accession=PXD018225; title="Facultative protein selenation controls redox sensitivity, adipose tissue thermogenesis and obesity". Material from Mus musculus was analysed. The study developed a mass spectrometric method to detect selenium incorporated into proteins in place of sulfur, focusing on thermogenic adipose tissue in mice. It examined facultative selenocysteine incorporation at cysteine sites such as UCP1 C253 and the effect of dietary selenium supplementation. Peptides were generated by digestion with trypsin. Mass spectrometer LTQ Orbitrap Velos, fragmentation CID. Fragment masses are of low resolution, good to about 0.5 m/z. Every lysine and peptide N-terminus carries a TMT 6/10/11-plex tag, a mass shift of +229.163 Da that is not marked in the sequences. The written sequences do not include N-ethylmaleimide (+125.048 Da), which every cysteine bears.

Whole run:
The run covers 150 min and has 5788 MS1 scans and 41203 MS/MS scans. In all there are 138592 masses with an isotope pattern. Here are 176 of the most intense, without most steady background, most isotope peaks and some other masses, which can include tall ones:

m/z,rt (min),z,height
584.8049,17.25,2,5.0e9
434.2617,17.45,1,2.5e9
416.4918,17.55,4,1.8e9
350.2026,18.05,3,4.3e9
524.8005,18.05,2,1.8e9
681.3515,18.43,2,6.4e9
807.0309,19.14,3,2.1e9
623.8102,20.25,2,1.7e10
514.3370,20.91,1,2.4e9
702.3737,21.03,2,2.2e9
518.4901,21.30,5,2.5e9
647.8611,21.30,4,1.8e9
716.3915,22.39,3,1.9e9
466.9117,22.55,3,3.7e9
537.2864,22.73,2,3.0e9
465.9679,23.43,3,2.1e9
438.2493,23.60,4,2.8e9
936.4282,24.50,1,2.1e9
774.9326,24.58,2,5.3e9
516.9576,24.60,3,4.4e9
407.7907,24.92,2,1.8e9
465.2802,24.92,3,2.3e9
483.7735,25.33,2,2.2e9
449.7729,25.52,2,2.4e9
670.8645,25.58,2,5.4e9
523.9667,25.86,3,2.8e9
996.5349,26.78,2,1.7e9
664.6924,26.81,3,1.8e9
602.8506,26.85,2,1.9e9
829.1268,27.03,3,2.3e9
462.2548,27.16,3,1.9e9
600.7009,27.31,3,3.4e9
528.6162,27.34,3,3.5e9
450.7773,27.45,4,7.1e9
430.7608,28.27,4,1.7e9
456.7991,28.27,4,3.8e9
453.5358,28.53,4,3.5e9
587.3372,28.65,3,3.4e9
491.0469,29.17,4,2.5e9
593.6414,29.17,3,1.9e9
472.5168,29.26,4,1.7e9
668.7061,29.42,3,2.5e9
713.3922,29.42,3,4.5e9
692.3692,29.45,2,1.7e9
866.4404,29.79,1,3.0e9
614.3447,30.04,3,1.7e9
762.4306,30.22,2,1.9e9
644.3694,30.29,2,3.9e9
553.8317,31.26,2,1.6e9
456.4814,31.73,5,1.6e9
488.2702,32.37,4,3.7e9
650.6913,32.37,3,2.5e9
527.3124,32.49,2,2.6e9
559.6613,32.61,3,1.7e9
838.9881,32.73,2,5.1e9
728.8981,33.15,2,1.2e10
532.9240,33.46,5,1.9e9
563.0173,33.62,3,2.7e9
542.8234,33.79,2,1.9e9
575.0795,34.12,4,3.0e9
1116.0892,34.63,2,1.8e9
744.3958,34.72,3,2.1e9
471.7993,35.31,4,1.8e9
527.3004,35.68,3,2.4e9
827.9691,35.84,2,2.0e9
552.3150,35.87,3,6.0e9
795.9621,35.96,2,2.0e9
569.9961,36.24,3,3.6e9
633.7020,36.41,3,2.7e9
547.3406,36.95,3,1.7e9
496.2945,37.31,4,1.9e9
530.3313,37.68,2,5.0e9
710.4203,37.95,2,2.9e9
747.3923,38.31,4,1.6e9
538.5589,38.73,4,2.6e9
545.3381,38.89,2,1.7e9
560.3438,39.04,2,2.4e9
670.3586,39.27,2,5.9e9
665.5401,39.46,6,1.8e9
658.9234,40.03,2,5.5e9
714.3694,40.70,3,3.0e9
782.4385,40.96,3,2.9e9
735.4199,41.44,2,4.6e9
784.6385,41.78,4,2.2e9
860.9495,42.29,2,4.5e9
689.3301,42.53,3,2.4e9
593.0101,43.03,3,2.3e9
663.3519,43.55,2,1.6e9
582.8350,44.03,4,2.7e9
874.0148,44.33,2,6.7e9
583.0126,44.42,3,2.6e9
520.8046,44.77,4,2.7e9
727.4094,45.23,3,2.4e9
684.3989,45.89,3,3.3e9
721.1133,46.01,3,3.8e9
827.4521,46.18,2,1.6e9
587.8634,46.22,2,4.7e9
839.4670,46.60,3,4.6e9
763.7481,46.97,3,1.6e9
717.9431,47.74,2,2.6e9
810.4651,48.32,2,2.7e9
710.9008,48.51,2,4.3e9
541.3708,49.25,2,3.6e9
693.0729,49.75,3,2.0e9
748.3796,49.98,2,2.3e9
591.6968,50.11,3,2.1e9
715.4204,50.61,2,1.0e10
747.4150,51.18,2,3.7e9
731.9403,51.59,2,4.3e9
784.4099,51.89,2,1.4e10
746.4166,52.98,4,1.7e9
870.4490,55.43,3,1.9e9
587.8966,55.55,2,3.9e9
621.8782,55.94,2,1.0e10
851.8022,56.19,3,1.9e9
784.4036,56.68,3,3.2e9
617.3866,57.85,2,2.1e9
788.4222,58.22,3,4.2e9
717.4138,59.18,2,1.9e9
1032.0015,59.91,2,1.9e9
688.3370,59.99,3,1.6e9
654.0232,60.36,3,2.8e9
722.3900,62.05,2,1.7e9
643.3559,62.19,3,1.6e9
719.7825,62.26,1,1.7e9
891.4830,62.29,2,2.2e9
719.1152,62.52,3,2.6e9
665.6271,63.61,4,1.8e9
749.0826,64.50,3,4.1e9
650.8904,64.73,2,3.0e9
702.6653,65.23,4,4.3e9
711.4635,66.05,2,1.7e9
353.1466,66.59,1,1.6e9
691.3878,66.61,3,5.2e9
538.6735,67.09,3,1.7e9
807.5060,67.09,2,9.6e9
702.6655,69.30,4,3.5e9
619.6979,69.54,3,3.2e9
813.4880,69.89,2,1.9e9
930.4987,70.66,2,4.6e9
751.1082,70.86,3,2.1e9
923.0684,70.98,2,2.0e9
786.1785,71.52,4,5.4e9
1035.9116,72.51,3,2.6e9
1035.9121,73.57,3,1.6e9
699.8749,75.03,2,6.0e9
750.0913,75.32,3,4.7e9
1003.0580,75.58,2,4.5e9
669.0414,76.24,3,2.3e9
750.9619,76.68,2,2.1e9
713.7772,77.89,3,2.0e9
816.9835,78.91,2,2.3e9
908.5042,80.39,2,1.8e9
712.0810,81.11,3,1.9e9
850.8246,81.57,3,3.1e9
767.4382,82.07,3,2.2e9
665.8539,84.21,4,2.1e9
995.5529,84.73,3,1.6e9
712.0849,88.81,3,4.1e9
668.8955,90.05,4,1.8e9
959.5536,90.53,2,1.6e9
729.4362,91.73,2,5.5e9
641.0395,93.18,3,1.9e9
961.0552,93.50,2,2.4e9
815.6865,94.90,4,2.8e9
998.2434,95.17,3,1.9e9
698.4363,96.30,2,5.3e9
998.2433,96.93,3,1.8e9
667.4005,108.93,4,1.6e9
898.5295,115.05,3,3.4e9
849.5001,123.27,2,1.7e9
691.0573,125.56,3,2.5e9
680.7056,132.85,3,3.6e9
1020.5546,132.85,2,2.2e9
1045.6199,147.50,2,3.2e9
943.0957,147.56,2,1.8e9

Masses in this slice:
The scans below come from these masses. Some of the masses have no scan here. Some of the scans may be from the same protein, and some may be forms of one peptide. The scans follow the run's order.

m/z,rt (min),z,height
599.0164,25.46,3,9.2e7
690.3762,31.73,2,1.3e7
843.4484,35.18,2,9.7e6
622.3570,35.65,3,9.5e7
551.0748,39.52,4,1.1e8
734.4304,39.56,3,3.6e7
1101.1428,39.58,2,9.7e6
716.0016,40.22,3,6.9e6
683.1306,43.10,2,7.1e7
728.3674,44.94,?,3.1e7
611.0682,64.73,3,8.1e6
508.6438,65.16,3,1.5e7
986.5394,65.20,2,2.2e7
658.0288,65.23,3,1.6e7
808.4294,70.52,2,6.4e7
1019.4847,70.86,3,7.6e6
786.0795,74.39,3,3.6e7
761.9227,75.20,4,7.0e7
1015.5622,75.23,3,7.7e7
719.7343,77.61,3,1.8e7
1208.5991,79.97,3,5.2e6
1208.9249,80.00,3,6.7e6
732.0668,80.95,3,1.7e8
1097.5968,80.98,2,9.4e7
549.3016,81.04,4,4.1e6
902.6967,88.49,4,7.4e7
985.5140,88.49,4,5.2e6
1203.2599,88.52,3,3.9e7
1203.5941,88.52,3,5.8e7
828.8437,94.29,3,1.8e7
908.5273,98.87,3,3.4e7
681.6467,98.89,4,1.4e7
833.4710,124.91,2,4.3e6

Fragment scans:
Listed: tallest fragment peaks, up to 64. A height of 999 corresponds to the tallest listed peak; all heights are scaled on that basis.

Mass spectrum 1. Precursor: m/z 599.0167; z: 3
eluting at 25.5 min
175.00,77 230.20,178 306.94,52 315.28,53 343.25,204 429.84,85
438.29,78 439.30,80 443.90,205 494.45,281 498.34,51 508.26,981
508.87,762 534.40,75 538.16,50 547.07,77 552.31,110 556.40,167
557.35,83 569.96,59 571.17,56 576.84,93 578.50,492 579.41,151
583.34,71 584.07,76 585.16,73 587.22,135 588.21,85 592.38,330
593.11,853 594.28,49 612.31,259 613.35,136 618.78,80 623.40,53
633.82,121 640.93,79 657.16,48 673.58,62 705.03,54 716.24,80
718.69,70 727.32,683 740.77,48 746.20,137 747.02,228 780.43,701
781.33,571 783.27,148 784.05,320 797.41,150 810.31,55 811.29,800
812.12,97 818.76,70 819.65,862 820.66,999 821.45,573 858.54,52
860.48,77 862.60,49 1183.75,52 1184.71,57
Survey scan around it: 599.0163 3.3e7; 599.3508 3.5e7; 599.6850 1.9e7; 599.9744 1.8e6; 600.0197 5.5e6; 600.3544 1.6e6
Peaks accounted for: 175.00 [y1 +R] | 612.31 [y5] | 306.94 [y5++] | 780.43 [y7 +PA] | 633.82 [y9++ +KE] | 727.32 [y10++ +W] | 343.25 [b1 +I] | 443.90 [b3++ +WK] | 508.26 [b4++ +E] | 1183.75 [b6 +PA] | 592.38 [b6++] | 640.93 [b7++ +P] | 746.20 [b9++ +PN] | 811.29 [b10++ +E] | 583.34 [b6-H2O++] | 315.28 [a1] | 858.54 [a3] | 593.11 [parent-H2O+++] | 613.35 [y5 M+1]
Best candidate: IWKEPAPPNER
Estimated confidence: 99%
Protein: Endoplasmic reticulum mannosyl-oligosaccharide 1,2-alpha-mannosidase (Man1b1, A2AJ15)

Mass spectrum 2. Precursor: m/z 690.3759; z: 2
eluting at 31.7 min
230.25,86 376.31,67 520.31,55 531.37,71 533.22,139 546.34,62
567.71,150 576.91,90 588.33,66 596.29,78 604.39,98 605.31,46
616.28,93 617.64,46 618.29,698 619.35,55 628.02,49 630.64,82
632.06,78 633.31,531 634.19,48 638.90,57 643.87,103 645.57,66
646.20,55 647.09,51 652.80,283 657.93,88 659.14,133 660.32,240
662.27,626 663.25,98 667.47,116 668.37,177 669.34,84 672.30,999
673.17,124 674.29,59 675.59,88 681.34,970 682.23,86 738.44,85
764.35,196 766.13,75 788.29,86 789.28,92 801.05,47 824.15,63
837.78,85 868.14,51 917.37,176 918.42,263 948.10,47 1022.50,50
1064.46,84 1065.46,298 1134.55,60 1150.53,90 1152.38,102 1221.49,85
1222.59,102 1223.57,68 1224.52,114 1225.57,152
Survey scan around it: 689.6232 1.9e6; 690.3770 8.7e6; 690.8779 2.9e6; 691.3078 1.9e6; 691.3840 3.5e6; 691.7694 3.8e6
Peaks accounted for: 376.31 [y1 +K] | 520.31 [y3 +GS] | 667.47 [y4 +F] | 764.35 [y5 +P] | 616.28 [b3 +GTC] | 917.37 [b6 +PFG] | 588.33 [a3] | 681.34 [parent-H2O++]
Best candidate: GTCPFGSK
Estimated confidence: 90%
Protein: E3 ubiquitin-protein ligase makorin-2 (Mkrn2, Q9ERV1)

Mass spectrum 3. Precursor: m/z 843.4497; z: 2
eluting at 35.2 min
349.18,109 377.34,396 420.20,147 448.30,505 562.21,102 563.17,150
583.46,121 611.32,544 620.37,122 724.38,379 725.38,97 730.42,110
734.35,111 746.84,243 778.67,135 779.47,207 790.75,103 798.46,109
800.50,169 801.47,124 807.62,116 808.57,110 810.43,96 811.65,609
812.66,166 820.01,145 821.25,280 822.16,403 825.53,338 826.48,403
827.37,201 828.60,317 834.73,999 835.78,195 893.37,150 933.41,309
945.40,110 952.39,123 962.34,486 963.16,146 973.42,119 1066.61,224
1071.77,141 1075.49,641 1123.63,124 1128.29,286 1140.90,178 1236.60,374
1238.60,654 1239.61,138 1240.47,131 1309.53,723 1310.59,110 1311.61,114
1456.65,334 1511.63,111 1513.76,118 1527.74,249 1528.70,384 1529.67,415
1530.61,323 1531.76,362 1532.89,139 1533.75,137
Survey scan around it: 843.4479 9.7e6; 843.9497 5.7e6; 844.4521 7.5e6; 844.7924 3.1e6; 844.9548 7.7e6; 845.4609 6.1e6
Peaks accounted for: 563.17 [y5] | 620.37 [y6 +G] | 734.35 [y7 +N] | 962.34 [y9 +NN] | 1075.49 [y10 +L] | 1238.60 [y11 +Y] | 1309.53 [y12 +A] | 377.34 [b1 +F] | 448.30 [b2 +A] | 611.32 [b3 +Y] | 724.38 [b4 +L] | 952.39 [b6 +NN] | 1066.61 [b7 +N] | 1123.63 [b8 +G] | 1236.60 [b9 +I] | 1511.63 [b12 +SST] | 945.40 [y9-NH3] | 349.18 [a1] | 420.20 [a2] | 810.43 [a5] | 834.73 [parent-H2O++] | 725.38 [b4 M+1] | 963.16 [y9 M+1] | 1239.61 [y11 M+1] | 1310.59 [y12 M+1]
Best candidate: FAYLNNNGISSTR
Estimated confidence: 99%
Protein: C-type lectin domain family 2 member D (Clec2d, Q91V08)

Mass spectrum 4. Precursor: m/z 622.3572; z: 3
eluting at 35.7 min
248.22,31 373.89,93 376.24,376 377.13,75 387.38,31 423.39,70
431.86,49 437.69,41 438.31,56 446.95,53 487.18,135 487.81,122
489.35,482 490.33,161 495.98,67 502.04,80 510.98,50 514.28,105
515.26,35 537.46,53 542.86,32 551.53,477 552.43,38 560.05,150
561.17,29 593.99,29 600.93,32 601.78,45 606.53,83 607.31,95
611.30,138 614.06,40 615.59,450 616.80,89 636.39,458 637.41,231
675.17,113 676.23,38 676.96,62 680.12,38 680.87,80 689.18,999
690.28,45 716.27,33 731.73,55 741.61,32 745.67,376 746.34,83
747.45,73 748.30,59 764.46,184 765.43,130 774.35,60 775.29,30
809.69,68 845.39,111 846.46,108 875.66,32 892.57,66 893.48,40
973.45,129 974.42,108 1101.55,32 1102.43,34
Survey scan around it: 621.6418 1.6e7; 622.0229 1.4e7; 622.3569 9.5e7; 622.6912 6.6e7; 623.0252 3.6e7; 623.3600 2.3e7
Peaks accounted for: 376.24 [y1 +K] | 489.35 [y2 +L] | 636.39 [y3 +F] | 764.46 [y4 +Q] | 892.57 [y5 +Q] | 446.95 [y5++] | 510.98 [y6++ +Q] | 514.28 [b2 +HF] | 611.30 [b3 +P] | 774.35 [b4 +Y] | 845.39 [b5 +A] | 423.39 [b5++] | 973.45 [b6 +Q] | 487.18 [b6++] | 1101.55 [b7 +Q] | 551.53 [b7++] | 615.59 [b8++ +Q] | 689.18 [b9++ +F] | 745.67 [b10++ +L] | 606.53 [b8-H2O++] | 746.34 [a4 or y4-H2O] | 377.13 [y1 M+1] | 490.33 [y2 M+1] | 515.26 [b2 M+1] | 637.41 [y3 M+1] | 775.29 [b4 M+1] | 893.48 [y5 M+1]
Best candidate: HFPYAQQQFLK
Estimated confidence: 99%
Protein: Nucleotide exchange factor SIL1 (Sil1, Q9EPK6)

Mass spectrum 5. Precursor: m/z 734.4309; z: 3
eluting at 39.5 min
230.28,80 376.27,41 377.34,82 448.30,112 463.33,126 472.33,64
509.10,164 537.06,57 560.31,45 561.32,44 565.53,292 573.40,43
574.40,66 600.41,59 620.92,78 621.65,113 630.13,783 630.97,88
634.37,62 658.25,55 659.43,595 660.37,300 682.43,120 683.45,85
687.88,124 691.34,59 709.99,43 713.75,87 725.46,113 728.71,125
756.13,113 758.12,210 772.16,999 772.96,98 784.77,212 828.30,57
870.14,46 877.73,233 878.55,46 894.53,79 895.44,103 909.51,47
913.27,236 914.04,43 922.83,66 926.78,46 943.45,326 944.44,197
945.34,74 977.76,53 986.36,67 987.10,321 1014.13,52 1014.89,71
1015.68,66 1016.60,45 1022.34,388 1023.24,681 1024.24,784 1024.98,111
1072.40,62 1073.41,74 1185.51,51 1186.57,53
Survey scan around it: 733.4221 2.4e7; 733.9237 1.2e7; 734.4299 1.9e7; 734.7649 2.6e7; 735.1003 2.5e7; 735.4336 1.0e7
Peaks accounted for: 376.27 [y1 +K] | 463.33 [y2 +S] | 659.43 [y4 +PV] | 565.53 [y6++ +LK] | 630.13 [y7++ +E] | 687.88 [y8++ +D] | 756.13 [y9++ +H] | 784.77 [y10++ +G] | 877.73 [y11++ +W] | 913.27 [y12++ +A] | 377.34 [b1 +F] | 448.30 [b2 +A] | 634.37 [b3 +W] | 691.34 [b4 +G] | 828.30 [b5 +H] | 943.45 [b6 +D] | 472.33 [b6++] | 1072.40 [b7 +E] | 537.06 [b7++] | 1185.51 [b8 +L] | 772.16 [b9++ +K] | 870.14 [b11++ +PV] | 509.10 [y5++ or b9-H2O+++] | 728.71 [parent-H2O+++] | 660.37 [y4 M+1] | 944.44 [b6 M+1]
Best candidate: FAWGHDELKPVSK
Estimated confidence: 99%
Protein: Endoplasmic reticulum mannosyl-oligosaccharide 1,2-alpha-mannosidase (Man1b1, A2AJ15)

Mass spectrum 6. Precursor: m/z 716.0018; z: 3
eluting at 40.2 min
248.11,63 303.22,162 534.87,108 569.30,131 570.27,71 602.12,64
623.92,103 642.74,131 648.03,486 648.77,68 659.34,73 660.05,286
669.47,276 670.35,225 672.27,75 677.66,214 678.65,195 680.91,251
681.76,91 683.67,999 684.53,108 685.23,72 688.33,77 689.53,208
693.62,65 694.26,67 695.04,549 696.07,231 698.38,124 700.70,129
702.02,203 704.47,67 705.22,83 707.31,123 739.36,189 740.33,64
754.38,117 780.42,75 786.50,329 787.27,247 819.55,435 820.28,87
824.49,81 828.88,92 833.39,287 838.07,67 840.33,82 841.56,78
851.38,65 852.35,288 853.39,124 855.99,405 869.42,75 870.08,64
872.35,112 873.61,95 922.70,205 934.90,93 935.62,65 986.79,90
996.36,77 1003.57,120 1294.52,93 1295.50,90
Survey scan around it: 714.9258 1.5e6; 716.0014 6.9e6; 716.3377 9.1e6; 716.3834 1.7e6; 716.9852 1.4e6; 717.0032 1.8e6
Peaks accounted for: 303.22 [y2 +QR] | 569.30 [y4 +HE] | 670.35 [y5 +T] | 840.33 [y7 +GI] | 534.87 [y8++ +C] | 1294.52 [y10 +PE] | 648.03 [y10++] | 704.47 [y11++ +L] | 739.36 [b4] | 852.35 [b5 +L] | 922.70 [b13++] | 986.79 [b14++ +Q] | 754.38 [b5-H3PO4] | 851.38 [b6-H3PO4] | 780.42 [b11-H2O++] | 873.61 [b13-H3PO4++] | 683.67 [parent-H3PO4+++] | 853.39 [b5 M+1] | 1295.50 [y10 M+1]
Best candidate: S[+79.9663]VENLPECGITHEQR
Estimated confidence: 85%
Could also be: something unlisted 15%
Protein: Phosphatidylinositol 4-kinase beta (Pi4kb, Q8BKC8)

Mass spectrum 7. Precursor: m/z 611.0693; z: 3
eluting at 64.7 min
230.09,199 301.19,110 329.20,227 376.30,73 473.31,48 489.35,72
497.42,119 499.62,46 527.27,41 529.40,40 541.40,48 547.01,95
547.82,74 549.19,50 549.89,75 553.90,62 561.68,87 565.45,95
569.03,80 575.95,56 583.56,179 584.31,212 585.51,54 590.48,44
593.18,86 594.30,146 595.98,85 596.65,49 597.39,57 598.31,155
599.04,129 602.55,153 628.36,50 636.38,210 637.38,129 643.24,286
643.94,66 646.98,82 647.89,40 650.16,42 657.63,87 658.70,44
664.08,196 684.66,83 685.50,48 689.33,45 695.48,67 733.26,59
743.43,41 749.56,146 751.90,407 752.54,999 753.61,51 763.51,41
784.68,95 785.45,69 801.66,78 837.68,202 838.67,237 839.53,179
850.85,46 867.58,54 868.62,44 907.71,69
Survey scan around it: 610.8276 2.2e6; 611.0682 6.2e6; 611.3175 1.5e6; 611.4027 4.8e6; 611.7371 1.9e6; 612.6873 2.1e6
Peaks accounted for: 376.30 [y1 +K] | 636.38 [y3 +PY] | 497.42 [y4++ +K] | 553.90 [y5++ +I] | 751.90 [y8++ +PLW] | 329.20 [b1 +V] | 838.67 [b5] | 598.31 [b6++ +K] | 301.19 [a1] | 646.98 [y6++ or b7++]
Best candidate: VPLWIKPYK
Estimated confidence: 75%
Could also be: something unlisted 25%
Protein: Phosphatidylinositol 4-kinase beta (Pi4kb, Q8BKC8), if the peptide is right

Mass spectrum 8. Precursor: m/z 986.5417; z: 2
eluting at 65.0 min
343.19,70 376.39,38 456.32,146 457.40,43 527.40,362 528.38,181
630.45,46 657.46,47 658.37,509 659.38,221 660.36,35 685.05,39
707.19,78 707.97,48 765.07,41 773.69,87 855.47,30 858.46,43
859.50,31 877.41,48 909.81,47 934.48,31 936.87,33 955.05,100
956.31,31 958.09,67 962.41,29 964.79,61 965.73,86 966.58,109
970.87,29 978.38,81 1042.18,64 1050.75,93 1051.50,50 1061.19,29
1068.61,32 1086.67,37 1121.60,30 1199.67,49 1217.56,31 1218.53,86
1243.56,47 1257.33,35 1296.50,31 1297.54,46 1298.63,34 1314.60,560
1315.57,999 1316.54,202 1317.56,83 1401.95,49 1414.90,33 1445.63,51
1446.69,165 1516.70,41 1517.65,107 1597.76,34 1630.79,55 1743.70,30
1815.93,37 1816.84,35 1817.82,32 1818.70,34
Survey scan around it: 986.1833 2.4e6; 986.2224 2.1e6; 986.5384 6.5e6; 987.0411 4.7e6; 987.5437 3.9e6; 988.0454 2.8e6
Peaks accounted for: 877.41 [y5] | 1217.56 [y8 +PNE] | 1314.60 [y9 +P] | 1445.63 [y10 +M] | 1516.70 [y11 +A] | 343.19 [b1 +L] | 456.32 [b2 +L] | 527.40 [b3 +A] | 658.37 [b4 +M] | 966.58 [b7 +PPN] | 1199.67 [y8-H2O] | 1297.54 [y9-NH3] | 630.45 [a4] | 978.38 [parent-NH3++] | 457.40 [b2 M+1] | 659.38 [b4 M+1] | 1298.63 [y9-NH3 M+1]
Best candidate: LLAMPPNETCTAK
Estimated confidence: 99%
Protein: HBS1-like protein (Hbs1l, Q69ZS7)

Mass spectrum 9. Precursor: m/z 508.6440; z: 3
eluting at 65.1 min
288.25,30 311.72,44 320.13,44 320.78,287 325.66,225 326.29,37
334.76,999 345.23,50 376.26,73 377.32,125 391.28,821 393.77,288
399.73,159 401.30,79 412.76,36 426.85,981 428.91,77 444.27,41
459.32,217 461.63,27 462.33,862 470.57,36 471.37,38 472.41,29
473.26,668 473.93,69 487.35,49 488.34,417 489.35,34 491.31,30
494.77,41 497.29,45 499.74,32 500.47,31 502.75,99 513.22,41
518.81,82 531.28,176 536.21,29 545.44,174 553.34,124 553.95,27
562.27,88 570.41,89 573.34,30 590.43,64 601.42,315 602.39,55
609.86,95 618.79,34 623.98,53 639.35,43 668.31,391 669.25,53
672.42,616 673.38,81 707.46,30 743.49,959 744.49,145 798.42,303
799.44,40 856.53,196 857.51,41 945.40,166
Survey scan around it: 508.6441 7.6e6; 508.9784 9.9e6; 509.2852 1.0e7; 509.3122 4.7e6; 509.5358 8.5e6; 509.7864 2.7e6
Peaks accounted for: 288.25 [y2 +LR] | 401.30 [y3 +L] | 488.34 [y4 +S] | 601.42 [y5 +L] | 672.42 [y6 +A] | 743.49 [y7 +A] | 856.53 [y8 +L] | 428.91 [y8++] | 497.29 [y9++ +H] | 590.43 [y11++ +VS] | 345.23 [b1 +D] | 444.27 [b2 +V] | 531.28 [b3 +S] | 668.31 [b4 +H] | 334.76 [b4++] | 391.28 [b5++ +L] | 426.85 [b6++ +A] | 462.33 [b7++ +A] | 518.81 [b8++ +L] | 562.27 [b9++ +S] | 553.34 [b9-H2O++] | 609.86 [b10-H2O++] | 502.75 [parent-H2O+++] | 489.35 [y4 M+1] | 602.39 [y5 M+1] | 669.25 [b4 M+1] | 673.38 [y6 M+1] | 744.49 [y7 M+1] | 857.51 [y8 M+1]
Best candidate: DVSHLAALSLLR
Estimated confidence: 99%
Protein: NHS-like protein 2 (Nhsl2, B1AXH1)

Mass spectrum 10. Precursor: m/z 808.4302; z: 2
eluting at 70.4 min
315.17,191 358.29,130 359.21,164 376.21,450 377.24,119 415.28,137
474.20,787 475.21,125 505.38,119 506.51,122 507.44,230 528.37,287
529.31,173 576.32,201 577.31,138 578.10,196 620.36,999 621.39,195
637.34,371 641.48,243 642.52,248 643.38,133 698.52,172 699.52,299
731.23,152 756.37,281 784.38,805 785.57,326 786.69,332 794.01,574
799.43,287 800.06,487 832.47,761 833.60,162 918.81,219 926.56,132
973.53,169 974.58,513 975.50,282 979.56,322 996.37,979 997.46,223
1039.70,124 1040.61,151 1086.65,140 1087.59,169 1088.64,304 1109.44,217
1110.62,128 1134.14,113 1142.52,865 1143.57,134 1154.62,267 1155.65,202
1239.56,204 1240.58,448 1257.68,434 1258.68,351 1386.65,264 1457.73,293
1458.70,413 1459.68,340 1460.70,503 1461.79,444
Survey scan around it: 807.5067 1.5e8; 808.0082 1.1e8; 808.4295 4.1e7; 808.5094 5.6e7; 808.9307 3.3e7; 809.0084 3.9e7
Peaks accounted for: 376.21 [y1 +K] | 507.44 [y2 +M] | 620.36 [y3 +L] | 832.47 [y5 +PD] | 979.56 [y6 +F] | 1142.52 [y7 +Y] | 1257.68 [y8 +D] | 359.21 [b1 +E] | 474.20 [b2 +D] | 637.34 [b3 +Y] | 784.38 [b4 +F] | 996.37 [b6 +PD] | 1109.44 [b7 +L] | 1240.58 [b8 +M] | 358.29 [y1-H2O] | 756.37 [a4] | 799.43 [parent-H2O++] | 377.24 [y1 M+1] | 475.21 [b2 M+1] | 621.39 [y3 M+1] | 785.57 [b4 M+1] | 833.60 [y5 M+1] | 997.46 [b6 M+1] | 1110.62 [b7 M+1] | 1143.57 [y7 M+1] | 1258.68 [y8 M+1]
Best candidate: EDYFPDLMK
Estimated confidence: 99%
Protein: Actin-histidine N-methyltransferase (Setd3, Q91WC0)

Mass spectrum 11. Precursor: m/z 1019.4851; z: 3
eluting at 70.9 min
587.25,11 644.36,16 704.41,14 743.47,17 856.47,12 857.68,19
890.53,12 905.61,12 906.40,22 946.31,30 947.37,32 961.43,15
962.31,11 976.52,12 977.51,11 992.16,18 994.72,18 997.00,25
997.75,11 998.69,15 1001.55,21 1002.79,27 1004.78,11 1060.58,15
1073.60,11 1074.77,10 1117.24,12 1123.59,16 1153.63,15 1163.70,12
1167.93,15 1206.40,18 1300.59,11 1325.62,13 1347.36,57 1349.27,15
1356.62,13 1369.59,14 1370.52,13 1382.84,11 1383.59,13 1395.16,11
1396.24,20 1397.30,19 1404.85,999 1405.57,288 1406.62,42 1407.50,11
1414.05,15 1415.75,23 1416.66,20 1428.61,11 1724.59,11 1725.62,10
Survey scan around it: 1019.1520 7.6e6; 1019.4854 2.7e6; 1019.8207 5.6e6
Peaks accounted for: none
Best candidate: unassigned

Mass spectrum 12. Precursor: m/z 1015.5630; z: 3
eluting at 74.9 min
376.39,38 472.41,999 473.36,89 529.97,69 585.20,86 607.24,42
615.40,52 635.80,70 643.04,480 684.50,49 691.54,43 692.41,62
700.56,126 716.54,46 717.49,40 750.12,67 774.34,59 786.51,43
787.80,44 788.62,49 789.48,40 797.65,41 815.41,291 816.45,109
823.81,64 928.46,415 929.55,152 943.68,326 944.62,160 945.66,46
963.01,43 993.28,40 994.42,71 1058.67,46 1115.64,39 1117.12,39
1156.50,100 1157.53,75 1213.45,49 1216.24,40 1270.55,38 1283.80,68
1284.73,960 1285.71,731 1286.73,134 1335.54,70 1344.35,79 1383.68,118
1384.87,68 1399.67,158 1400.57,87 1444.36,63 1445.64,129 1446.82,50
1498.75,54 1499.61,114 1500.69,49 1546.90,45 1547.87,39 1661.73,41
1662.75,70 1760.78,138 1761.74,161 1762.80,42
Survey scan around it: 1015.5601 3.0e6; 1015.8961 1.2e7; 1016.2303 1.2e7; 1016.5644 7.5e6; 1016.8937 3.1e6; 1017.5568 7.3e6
Peaks accounted for: 943.68 [y4] | 472.41 [y4++] | 1058.67 [y5 +D] | 529.97 [y5++] | 1284.73 [y7 +PE] | 643.04 [y7++] | 1383.68 [y8 +V] | 692.41 [y8++] | 1546.90 [y9 +Y] | 1115.64 [y15++] | 615.40 [b4] | 815.41 [b6 +TV] | 928.46 [b7 +L] | 1156.50 [b8 +C] | 1213.45 [b9 +G] | 1270.55 [b10 +G] | 635.80 [b10++] | 1399.67 [b11 +E] | 700.56 [b11++] | 1498.75 [b12 +V] | 1661.73 [b13 +Y] | 1760.78 [b14 +V] | 816.45 [b6 M+1] | 944.62 [y4 M+1] | 1157.53 [b8 M+1] | 1285.71 [y7 M+1] | 1384.87 [y8 M+1] | 1400.57 [b11 M+1] | 1547.87 [y9 M+1] | 1761.74 [b14 M+1]
Best candidate: EQGATVLCGGEVYVPEDPKLK
Estimated confidence: 99%
Protein: 4-trimethylaminobutyraldehyde dehydrogenase (Aldh9a1, Q9JLJ2)

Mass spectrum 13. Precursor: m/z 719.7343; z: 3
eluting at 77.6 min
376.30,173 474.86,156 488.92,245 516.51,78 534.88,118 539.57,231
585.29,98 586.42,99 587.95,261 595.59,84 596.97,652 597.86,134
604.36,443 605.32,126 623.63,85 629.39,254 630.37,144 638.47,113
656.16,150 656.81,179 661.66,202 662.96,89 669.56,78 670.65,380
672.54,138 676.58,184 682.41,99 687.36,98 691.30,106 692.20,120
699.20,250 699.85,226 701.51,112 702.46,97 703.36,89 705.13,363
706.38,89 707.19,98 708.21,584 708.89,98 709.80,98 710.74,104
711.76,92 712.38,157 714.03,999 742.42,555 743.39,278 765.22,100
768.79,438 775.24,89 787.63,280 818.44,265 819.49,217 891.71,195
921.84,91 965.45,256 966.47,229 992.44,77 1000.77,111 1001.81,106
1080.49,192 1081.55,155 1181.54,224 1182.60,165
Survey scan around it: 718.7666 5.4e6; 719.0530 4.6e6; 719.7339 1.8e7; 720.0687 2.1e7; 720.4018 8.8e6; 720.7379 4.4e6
Peaks accounted for: 376.30 [y1 +K] | 604.36 [y2 +C] | 818.44 [y4 +TL] | 965.45 [y5 +F] | 1080.49 [y6 +D] | 1181.54 [y7 +T] | 708.21 [y9++ +PH] | 629.39 [b4] | 742.42 [b5 +L] | 488.92 [b7++ +PH] | 539.57 [b8++ +T] | 596.97 [b9++ +D] | 670.65 [b10++ +F] | 891.71 [b13++ +TLC] | 587.95 [b9-H2O++] | 714.03 [parent-H2O+++] | 605.32 [y2 M+1] | 743.39 [b5 M+1] | 1081.55 [y6 M+1] | 1182.60 [y7 M+1]
Best candidate: ALTNLPHTDFTLCK
Estimated confidence: 95%
Protein: Eukaryotic translation initiation factor 3 subunit K (Eif3k, Q9DBZ5)

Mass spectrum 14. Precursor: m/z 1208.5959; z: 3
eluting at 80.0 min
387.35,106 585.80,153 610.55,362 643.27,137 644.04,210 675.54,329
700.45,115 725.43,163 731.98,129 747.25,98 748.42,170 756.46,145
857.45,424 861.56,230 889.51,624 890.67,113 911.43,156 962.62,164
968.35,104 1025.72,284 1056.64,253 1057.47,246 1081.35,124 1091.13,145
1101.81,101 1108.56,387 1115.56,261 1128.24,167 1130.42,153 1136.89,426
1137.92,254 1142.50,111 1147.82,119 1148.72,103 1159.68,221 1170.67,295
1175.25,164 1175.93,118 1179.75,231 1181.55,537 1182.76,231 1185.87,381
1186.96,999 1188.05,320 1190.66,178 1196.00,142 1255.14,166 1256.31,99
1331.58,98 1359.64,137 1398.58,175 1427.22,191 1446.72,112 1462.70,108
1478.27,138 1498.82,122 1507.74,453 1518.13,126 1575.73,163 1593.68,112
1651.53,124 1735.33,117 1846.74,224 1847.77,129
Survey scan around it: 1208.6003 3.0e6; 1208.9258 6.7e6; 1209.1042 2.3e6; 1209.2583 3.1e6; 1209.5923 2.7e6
Peaks accounted for: 610.55 [y3 +SFK] | 725.43 [y4 +D] | 911.43 [y5 +W] | 1115.56 [y7 +GF] | 1331.58 [y9 +ES] | 1846.74 [y14] | 1196.00 [y19++] | 387.35 [b3++ +KAD] | 675.54 [b8++] | 1462.70 [b9 +L] | 731.98 [b9++] | 1575.73 [b10 +L] | 889.51 [b12++ +SD] | 968.35 [b14++ +GT] | 1025.72 [b15++ +N] | 1255.14 [b19++] | 1507.74 [b23++] | 756.46 [b3-NH3] | 1498.82 [b23-H2O++] | 1081.35 [y17++ or b16-H2O++] | 1847.77 [y14 M+1]
Best candidate: KADM[+15.9949]ANEDLLSDGTNENESGFWDSFK
Estimated confidence: 99%
Protein: UDP-glucose:glycoprotein glucosyltransferase 1 (Uggt1, Q6P5E4)

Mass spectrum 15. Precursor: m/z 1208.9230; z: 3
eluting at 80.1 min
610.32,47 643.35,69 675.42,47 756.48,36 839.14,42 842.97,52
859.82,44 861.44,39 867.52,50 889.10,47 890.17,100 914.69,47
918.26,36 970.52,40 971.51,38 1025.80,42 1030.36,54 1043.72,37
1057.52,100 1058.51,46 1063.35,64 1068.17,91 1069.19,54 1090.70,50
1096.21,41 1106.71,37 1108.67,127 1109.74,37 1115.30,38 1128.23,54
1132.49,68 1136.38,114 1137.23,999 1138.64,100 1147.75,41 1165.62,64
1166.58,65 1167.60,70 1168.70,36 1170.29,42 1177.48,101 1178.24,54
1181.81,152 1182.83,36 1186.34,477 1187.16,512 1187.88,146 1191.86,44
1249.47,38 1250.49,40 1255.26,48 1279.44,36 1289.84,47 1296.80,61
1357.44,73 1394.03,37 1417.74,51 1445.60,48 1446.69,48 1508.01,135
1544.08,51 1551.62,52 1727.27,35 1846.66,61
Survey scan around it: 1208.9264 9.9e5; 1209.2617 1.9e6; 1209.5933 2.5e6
Peaks accounted for: 610.32 [y3 +SFK] | 1106.71 [b6] | 890.17 [b12++] | 1090.70 [b16++] | 1147.75 [b17++ +N] | 1508.01 [b23++] | 1551.62 [b24++ +S] | 756.48 [b3-NH3] | 1446.69 [b9-NH3]
Best candidate: KADM[+15.9949]AN[+0.9840]EDLLSDGTNENESGFWDSFK
Estimated confidence: 50%
Could also be: KADM[+15.9949]ANEDLLSDGTNENESGFWDSFK isolated at M+1 10%; KADM[+15.9949]ANEDLLSDGTN[+0.9840]ENESGFWDSFK 5%; something unlisted 35%
Protein: UDP-glucose:glycoprotein glucosyltransferase 1 (Uggt1, Q6P5E4), if the peptide is right

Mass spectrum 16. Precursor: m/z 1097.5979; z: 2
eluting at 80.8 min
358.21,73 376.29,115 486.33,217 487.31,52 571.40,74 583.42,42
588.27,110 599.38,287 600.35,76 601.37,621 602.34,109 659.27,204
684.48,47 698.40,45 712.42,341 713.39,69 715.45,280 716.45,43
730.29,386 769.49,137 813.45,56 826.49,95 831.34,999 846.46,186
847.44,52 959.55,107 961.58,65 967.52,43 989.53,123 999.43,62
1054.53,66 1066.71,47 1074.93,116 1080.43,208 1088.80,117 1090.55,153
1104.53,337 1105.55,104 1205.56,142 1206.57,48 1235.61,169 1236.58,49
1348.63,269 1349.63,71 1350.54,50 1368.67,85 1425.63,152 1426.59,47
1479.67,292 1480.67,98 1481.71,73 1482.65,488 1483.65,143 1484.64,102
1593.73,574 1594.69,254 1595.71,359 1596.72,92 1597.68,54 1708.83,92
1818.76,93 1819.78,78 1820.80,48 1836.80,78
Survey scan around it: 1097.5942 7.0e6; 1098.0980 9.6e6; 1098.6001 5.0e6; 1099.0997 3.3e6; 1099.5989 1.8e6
Peaks accounted for: 376.29 [y1 +K] | 601.37 [y3 +PQ] | 715.45 [y4 +N] | 846.46 [y5 +M] | 959.55 [y6 +L] | 1090.55 [y7 +M] | 1205.56 [y8 +D] | 1368.67 [y9 +Y] | 1425.63 [y10 +G] | 1482.65 [y11 +G] | 1595.71 [y12 +L] | 1708.83 [y13 +L] | 1836.80 [y14 +Q] | 599.38 [b3 +QQL] | 712.42 [b4 +L] | 769.49 [b5 +G] | 826.49 [b6 +G] | 989.53 [b7 +Y] | 1104.53 [b8 +D] | 1235.61 [b9 +M] | 1348.63 [b10 +L] | 1479.67 [b11 +M] | 1593.73 [b12 +N] | 1818.76 [b14 +PQ] | 583.42 [y3-H2O] | 698.40 [y4-NH3] | 571.40 [a3] | 684.48 [a4] | 961.58 [a7] | 486.33 [b2 or y2-H2O] | 1088.80 [parent-H2O++] | 600.35 [b3 M+1] | 602.34 [y3 M+1] | 716.45 [y4 M+1] | 847.44 [y5 M+1] | 1105.55 [b8 M+1] | 1206.57 [y8 M+1] | 1236.58 [b9 M+1] | 1349.63 [b10 M+1] | 1426.59 [y10 M+1] | 1480.67 [b11 M+1] | 1483.65 [y11 M+1] | 1594.69 [b12 M+1] | 1596.72 [y12 M+1] | 1819.78 [b14 M+1]
Best candidate: QQLLGGYDMLMNPQK
Estimated confidence: 99%
Protein: Protein arginine methyltransferase NDUFAF7, mitochondrial (Ndufaf7, Q9CWG8)

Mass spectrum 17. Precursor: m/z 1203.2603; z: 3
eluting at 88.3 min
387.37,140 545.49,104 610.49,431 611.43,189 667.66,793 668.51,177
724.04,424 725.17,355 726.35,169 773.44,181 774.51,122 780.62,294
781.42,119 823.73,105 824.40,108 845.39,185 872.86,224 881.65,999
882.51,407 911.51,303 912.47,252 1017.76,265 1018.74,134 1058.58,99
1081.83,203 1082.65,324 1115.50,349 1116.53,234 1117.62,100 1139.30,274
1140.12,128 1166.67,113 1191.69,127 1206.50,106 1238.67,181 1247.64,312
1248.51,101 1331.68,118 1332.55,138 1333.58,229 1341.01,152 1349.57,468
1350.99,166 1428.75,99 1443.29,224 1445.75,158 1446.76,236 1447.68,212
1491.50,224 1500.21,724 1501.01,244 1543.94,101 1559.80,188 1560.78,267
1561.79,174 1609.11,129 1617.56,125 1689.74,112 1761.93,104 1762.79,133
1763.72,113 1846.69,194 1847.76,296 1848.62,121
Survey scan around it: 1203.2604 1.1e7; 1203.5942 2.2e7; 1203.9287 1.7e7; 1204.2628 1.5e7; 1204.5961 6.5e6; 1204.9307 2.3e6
Compared with scan 14, this peptide measures about 16.01 Da lighter. Recurring here: scan 14's b3++, y3, y5, y7, y9 and y14. Shifted by that mass, divided by the ion's charge: that scan's b8++ to 667.66, b9 to 1446.76, b9++ to 724.04, b10 to 1559.80, b12++ to 881.65.
Peaks accounted for: 610.49 [y3 +SFK] | 911.51 [y5 +WD] | 1058.58 [y6 +F] | 1115.50 [y7 +G] | 1331.68 [y9 +ES] | 1445.75 [y10 +N] | 1846.69 [y14] | 773.44 [b3 +KAD] | 387.37 [b3++] | 545.49 [b6++ +MAN] | 1333.58 [b8 +ED] | 667.66 [b8++] | 1446.76 [b9 +L] | 724.04 [b9++] | 1559.80 [b10 +L] | 780.62 [b10++] | 1761.93 [b12 +SD] | 881.65 [b12++] | 1017.76 [b15++ +GTN] | 1139.30 [b17++ +EN] | 1349.57 [b21++] | 1081.83 [y17++ or b16++] | 1428.75 [b9-H2O or y10-NH3] | 611.43 [y3 M+1] | 1116.53 [y7 M+1] | 1447.68 [b9 M+1] | 1762.79 [b12 M+1]
Best candidate: KADMANEDLLSDGTNENESGFWDSFK
Estimated confidence: 99%
Protein: UDP-glucose:glycoprotein glucosyltransferase 1 (Uggt1, Q6P5E4)

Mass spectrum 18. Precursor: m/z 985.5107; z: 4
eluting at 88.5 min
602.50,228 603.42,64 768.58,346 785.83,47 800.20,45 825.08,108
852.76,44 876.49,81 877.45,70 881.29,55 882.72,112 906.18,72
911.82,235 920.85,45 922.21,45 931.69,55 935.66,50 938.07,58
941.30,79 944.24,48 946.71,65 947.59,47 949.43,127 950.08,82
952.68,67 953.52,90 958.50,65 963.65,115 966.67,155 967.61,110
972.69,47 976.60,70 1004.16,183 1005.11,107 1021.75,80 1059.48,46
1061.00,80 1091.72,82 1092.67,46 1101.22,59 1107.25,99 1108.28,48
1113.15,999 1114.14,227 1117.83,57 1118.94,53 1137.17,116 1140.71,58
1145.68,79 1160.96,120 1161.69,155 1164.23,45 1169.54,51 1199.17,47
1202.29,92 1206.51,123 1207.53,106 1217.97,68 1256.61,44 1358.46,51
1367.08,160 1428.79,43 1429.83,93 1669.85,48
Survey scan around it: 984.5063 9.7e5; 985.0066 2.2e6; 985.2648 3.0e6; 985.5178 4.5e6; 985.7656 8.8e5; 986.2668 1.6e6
Peaks accounted for: 602.50 [y3 +P[+15.9949]IK] | 1061.00 [y16++] | 1161.69 [y18++ +SN] | 1367.08 [y22++] | 876.49 [b6] | 963.65 [b7 +S] | 1091.72 [b8 +Q] | 1206.51 [b9 +D] | 1145.68 [b19++] | 1202.29 [b20++ +L] | 966.67 [y6 or b16++] | 603.42 [y3 M+1] | 1092.67 [b8 M+1] | 1207.53 [b9 M+1]
Best candidate: GQYQGLSQDPNSLSNLDQDLPN[+0.9840]NMIHQVP[+15.9949]IK
Estimated confidence: 75%
Could also be: something unlisted 25%
Protein: UDP-glucose:glycoprotein glucosyltransferase 1 (Uggt1, Q6P5E4), if the peptide is right

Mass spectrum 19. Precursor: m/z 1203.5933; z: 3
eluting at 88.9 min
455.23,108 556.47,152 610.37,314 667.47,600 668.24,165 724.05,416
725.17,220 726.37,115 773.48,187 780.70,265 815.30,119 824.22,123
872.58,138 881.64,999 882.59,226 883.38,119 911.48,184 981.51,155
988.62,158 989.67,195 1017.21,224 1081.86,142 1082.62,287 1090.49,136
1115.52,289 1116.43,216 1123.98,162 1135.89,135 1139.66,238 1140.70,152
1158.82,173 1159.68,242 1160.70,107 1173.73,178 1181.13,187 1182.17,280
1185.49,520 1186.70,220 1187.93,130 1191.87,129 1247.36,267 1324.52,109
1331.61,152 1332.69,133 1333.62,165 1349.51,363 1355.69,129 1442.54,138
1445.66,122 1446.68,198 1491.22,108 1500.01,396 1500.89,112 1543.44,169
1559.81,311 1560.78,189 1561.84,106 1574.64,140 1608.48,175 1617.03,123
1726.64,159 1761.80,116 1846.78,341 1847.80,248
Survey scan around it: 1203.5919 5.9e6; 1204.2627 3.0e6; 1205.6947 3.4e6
Peaks accounted for: 610.37 [y3 +SFK] | 911.48 [y5 +WD] | 1115.52 [y7 +GF] | 1331.61 [y9 +ES] | 1445.66 [y10 +N] | 1574.64 [y11 +E] | 1846.78 [y14 +GTN] | 981.51 [y15++ +D] | 773.48 [b3 +KAD] | 1333.62 [b8] | 667.47 [b8++] | 1446.68 [b9 +L] | 724.05 [b9++] | 1559.81 [b10 +L] | 1761.80 [b12 +SD] | 881.64 [b12++] | 1247.36 [b19++] | 1349.51 [b21++ +GF] | 1442.54 [b22++ +W] | 1500.01 [b23++ +D] | 1543.44 [b24++ +S] | 1617.03 [b25++ +F] | 1185.49 [y8-NH3] | 1081.86 [b16++ or y17++] | 1116.43 [y7 M+1] | 1332.69 [y9 M+1] | 1560.78 [b10 M+1] | 1847.80 [y14 M+1]
Best candidate: KADMANEDLLSDGTNENESGFWDSFK isolated at M+1
Estimated confidence: 45%
Could also be: KADMANEDLLSDGTN[+0.9840]ENESGFWDSFK 40%; something unlisted 15%
Protein: UDP-glucose:glycoprotein glucosyltransferase 1 (Uggt1, Q6P5E4)

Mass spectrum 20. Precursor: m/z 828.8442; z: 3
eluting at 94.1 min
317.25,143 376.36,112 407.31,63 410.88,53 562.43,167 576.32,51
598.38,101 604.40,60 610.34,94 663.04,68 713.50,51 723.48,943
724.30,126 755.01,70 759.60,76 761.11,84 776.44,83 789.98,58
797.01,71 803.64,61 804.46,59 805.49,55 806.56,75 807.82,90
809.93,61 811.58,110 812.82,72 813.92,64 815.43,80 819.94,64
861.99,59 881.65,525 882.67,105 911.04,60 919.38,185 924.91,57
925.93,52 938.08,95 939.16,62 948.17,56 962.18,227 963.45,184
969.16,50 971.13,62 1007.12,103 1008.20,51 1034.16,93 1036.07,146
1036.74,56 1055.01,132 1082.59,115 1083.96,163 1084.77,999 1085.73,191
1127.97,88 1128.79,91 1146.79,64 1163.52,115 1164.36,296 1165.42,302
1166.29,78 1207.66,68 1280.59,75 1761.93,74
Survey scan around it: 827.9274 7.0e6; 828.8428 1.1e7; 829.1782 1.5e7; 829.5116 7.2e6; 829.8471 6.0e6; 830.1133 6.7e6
Peaks accounted for: 376.36 [y1 +K] | 562.43 [y3 +GE] | 1082.59 [y5 +YK] | 598.38 [y6++ +I] | 663.04 [y7++ +E] | 1761.93 [y11] | 881.65 [y11++] | 938.08 [y12++ +I] | 1036.07 [y14++ +PV] | 1084.77 [y15++ +P] | 317.25 [b1 +S] | 610.34 [b4 +PPV] | 723.48 [b5 +I] | 962.18 [b13++] | 1055.01 [b15++ +GE] | 919.38 [b7 or y4] | 724.30 [b5 M+1]
Best candidate: SPPVIPVLQEIYKGEK
Estimated confidence: 99%
Protein: Terminal uridylyltransferase 7 (Tut7, Q5BLK4)

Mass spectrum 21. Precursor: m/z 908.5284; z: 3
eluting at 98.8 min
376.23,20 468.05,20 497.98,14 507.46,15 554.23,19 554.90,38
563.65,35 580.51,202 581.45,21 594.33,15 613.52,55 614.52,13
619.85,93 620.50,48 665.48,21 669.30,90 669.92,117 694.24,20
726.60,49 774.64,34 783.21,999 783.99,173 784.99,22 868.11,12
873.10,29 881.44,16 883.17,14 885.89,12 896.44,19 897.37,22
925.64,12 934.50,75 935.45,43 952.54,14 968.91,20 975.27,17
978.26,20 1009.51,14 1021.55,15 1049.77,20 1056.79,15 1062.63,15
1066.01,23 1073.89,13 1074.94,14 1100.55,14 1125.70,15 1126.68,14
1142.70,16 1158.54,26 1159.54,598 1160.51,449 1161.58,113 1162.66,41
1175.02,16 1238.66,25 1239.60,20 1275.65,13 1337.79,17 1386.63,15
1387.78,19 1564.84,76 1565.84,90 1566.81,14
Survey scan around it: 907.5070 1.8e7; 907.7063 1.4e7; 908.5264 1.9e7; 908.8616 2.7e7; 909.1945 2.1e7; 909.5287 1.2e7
Peaks accounted for: 665.48 [y4] | 934.50 [y7 +PTA] | 1159.54 [y9 +PQ] | 580.51 [y9++] | 613.52 [b4] | 1238.66 [b10] | 619.85 [b10++] | 669.30 [b11++ +V] | 726.60 [b12++ +N] | 1564.84 [b13 +I] | 783.21 [b13++] | 1066.01 [b19++] | 614.52 [b4 M+1] | 935.45 [y7 M+1] | 1160.51 [y9 M+1] | 1239.60 [b10 M+1] | 1565.84 [b13 M+1]
Best candidate: VANVPNTSLLVNIPQPTAASMK
Estimated confidence: 99%
Protein: Transcriptional repressor p66 alpha (Gatad2a, Q8CHY6)

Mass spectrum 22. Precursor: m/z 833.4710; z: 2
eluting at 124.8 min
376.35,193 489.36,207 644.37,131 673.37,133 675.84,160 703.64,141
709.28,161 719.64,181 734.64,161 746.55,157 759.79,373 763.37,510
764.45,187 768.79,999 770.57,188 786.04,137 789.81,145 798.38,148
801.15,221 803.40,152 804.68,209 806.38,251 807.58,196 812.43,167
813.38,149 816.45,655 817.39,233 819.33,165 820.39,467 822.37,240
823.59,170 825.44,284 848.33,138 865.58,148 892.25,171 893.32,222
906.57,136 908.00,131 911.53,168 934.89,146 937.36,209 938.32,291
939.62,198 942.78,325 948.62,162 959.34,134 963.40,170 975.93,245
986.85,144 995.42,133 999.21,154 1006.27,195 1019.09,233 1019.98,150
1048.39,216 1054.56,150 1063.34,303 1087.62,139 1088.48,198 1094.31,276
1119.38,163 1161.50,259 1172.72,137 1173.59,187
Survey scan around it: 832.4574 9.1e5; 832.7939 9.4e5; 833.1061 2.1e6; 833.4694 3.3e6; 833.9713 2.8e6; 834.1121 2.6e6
Peaks accounted for: none
Best candidate: not identified

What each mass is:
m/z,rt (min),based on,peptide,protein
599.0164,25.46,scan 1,IWKEPAPPNER,Man1b1
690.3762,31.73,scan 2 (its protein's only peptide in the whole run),GTCPFGSK,Mkrn2 (rests on one peptide)
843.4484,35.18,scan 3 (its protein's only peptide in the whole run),FAYLNNNGISSTR,Clec2d (rests on one peptide)
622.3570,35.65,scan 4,HFPYAQQQFLK,Sil1
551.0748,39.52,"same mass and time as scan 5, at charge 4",FAWGHDELKPVSK,Man1b1
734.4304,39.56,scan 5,FAWGHDELKPVSK,Man1b1
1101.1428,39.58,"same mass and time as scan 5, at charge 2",FAWGHDELKPVSK,Man1b1
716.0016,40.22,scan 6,S[+79.9663]VENLPECGITHEQR,Pi4kb
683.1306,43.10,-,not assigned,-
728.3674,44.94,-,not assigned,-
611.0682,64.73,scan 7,VPLWIKPYK (uncertain),"Pi4kb, if the peptide is right"
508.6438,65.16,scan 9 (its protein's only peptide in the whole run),DVSHLAALSLLR,Nhsl2 (rests on one peptide)
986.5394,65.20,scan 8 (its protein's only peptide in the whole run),LLAMPPNETCTAK,Hbs1l (rests on one peptide)
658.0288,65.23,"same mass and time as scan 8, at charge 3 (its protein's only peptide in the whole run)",LLAMPPNETCTAK,Hbs1l (rests on one peptide)
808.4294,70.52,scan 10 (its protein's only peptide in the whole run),EDYFPDLMK,Setd3 (rests on one peptide)
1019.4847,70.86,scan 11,not assigned,-
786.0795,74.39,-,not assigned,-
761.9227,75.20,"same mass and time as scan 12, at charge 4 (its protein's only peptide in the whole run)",EQGATVLCGGEVYVPEDPKLK,Aldh9a1 (rests on one peptide)
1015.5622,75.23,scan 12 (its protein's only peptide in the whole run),EQGATVLCGGEVYVPEDPKLK,Aldh9a1 (rests on one peptide)
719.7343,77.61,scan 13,ALTNLPHTDFTLCK,Eif3k
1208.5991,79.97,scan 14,KADM[+15.9949]ANEDLLSDGTNENESGFWDSFK,Uggt1
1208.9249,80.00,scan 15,KADM[+15.9949]AN[+0.9840]EDLLSDGTNENESGFWDSFK (only a guess),"Uggt1, if the peptide is right"
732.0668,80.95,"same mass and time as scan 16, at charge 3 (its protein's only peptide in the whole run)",QQLLGGYDMLMNPQK,Ndufaf7 (rests on one peptide)
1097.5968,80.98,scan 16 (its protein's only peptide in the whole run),QQLLGGYDMLMNPQK,Ndufaf7 (rests on one peptide)
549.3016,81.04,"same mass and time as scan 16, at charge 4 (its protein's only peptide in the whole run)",QQLLGGYDMLMNPQK,Ndufaf7 (rests on one peptide)
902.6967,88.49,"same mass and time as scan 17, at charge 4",KADMANEDLLSDGTNENESGFWDSFK,Uggt1
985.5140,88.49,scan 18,GQYQGLSQDPNSLSNLDQDLPN[+0.9840]NMIHQVP[+15.9949]IK (uncertain),"Uggt1, if the peptide is right"
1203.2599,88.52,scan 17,KADMANEDLLSDGTNENESGFWDSFK,Uggt1
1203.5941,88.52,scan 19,KADMANEDLLSDGTNENESGFWDSFK isolated at M+1 (modification uncertain),Uggt1
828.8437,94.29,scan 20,SPPVIPVLQEIYKGEK,Tut7
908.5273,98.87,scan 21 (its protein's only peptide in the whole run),VANVPNTSLLVNIPQPTAASMK,Gatad2a (rests on one peptide)
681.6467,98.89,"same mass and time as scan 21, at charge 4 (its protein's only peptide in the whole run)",VANVPNTSLLVNIPQPTAASMK,Gatad2a (rests on one peptide)
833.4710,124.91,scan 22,not assigned,-

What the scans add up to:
- Scans 1 and 5: 2 peptides of Endoplasmic reticulum mannosyl-oligosaccharide 1,2-alpha-mannosidase (Man1b1, A2AJ15). These scans cover residues 198-208 and 226-238 of its 658 residues.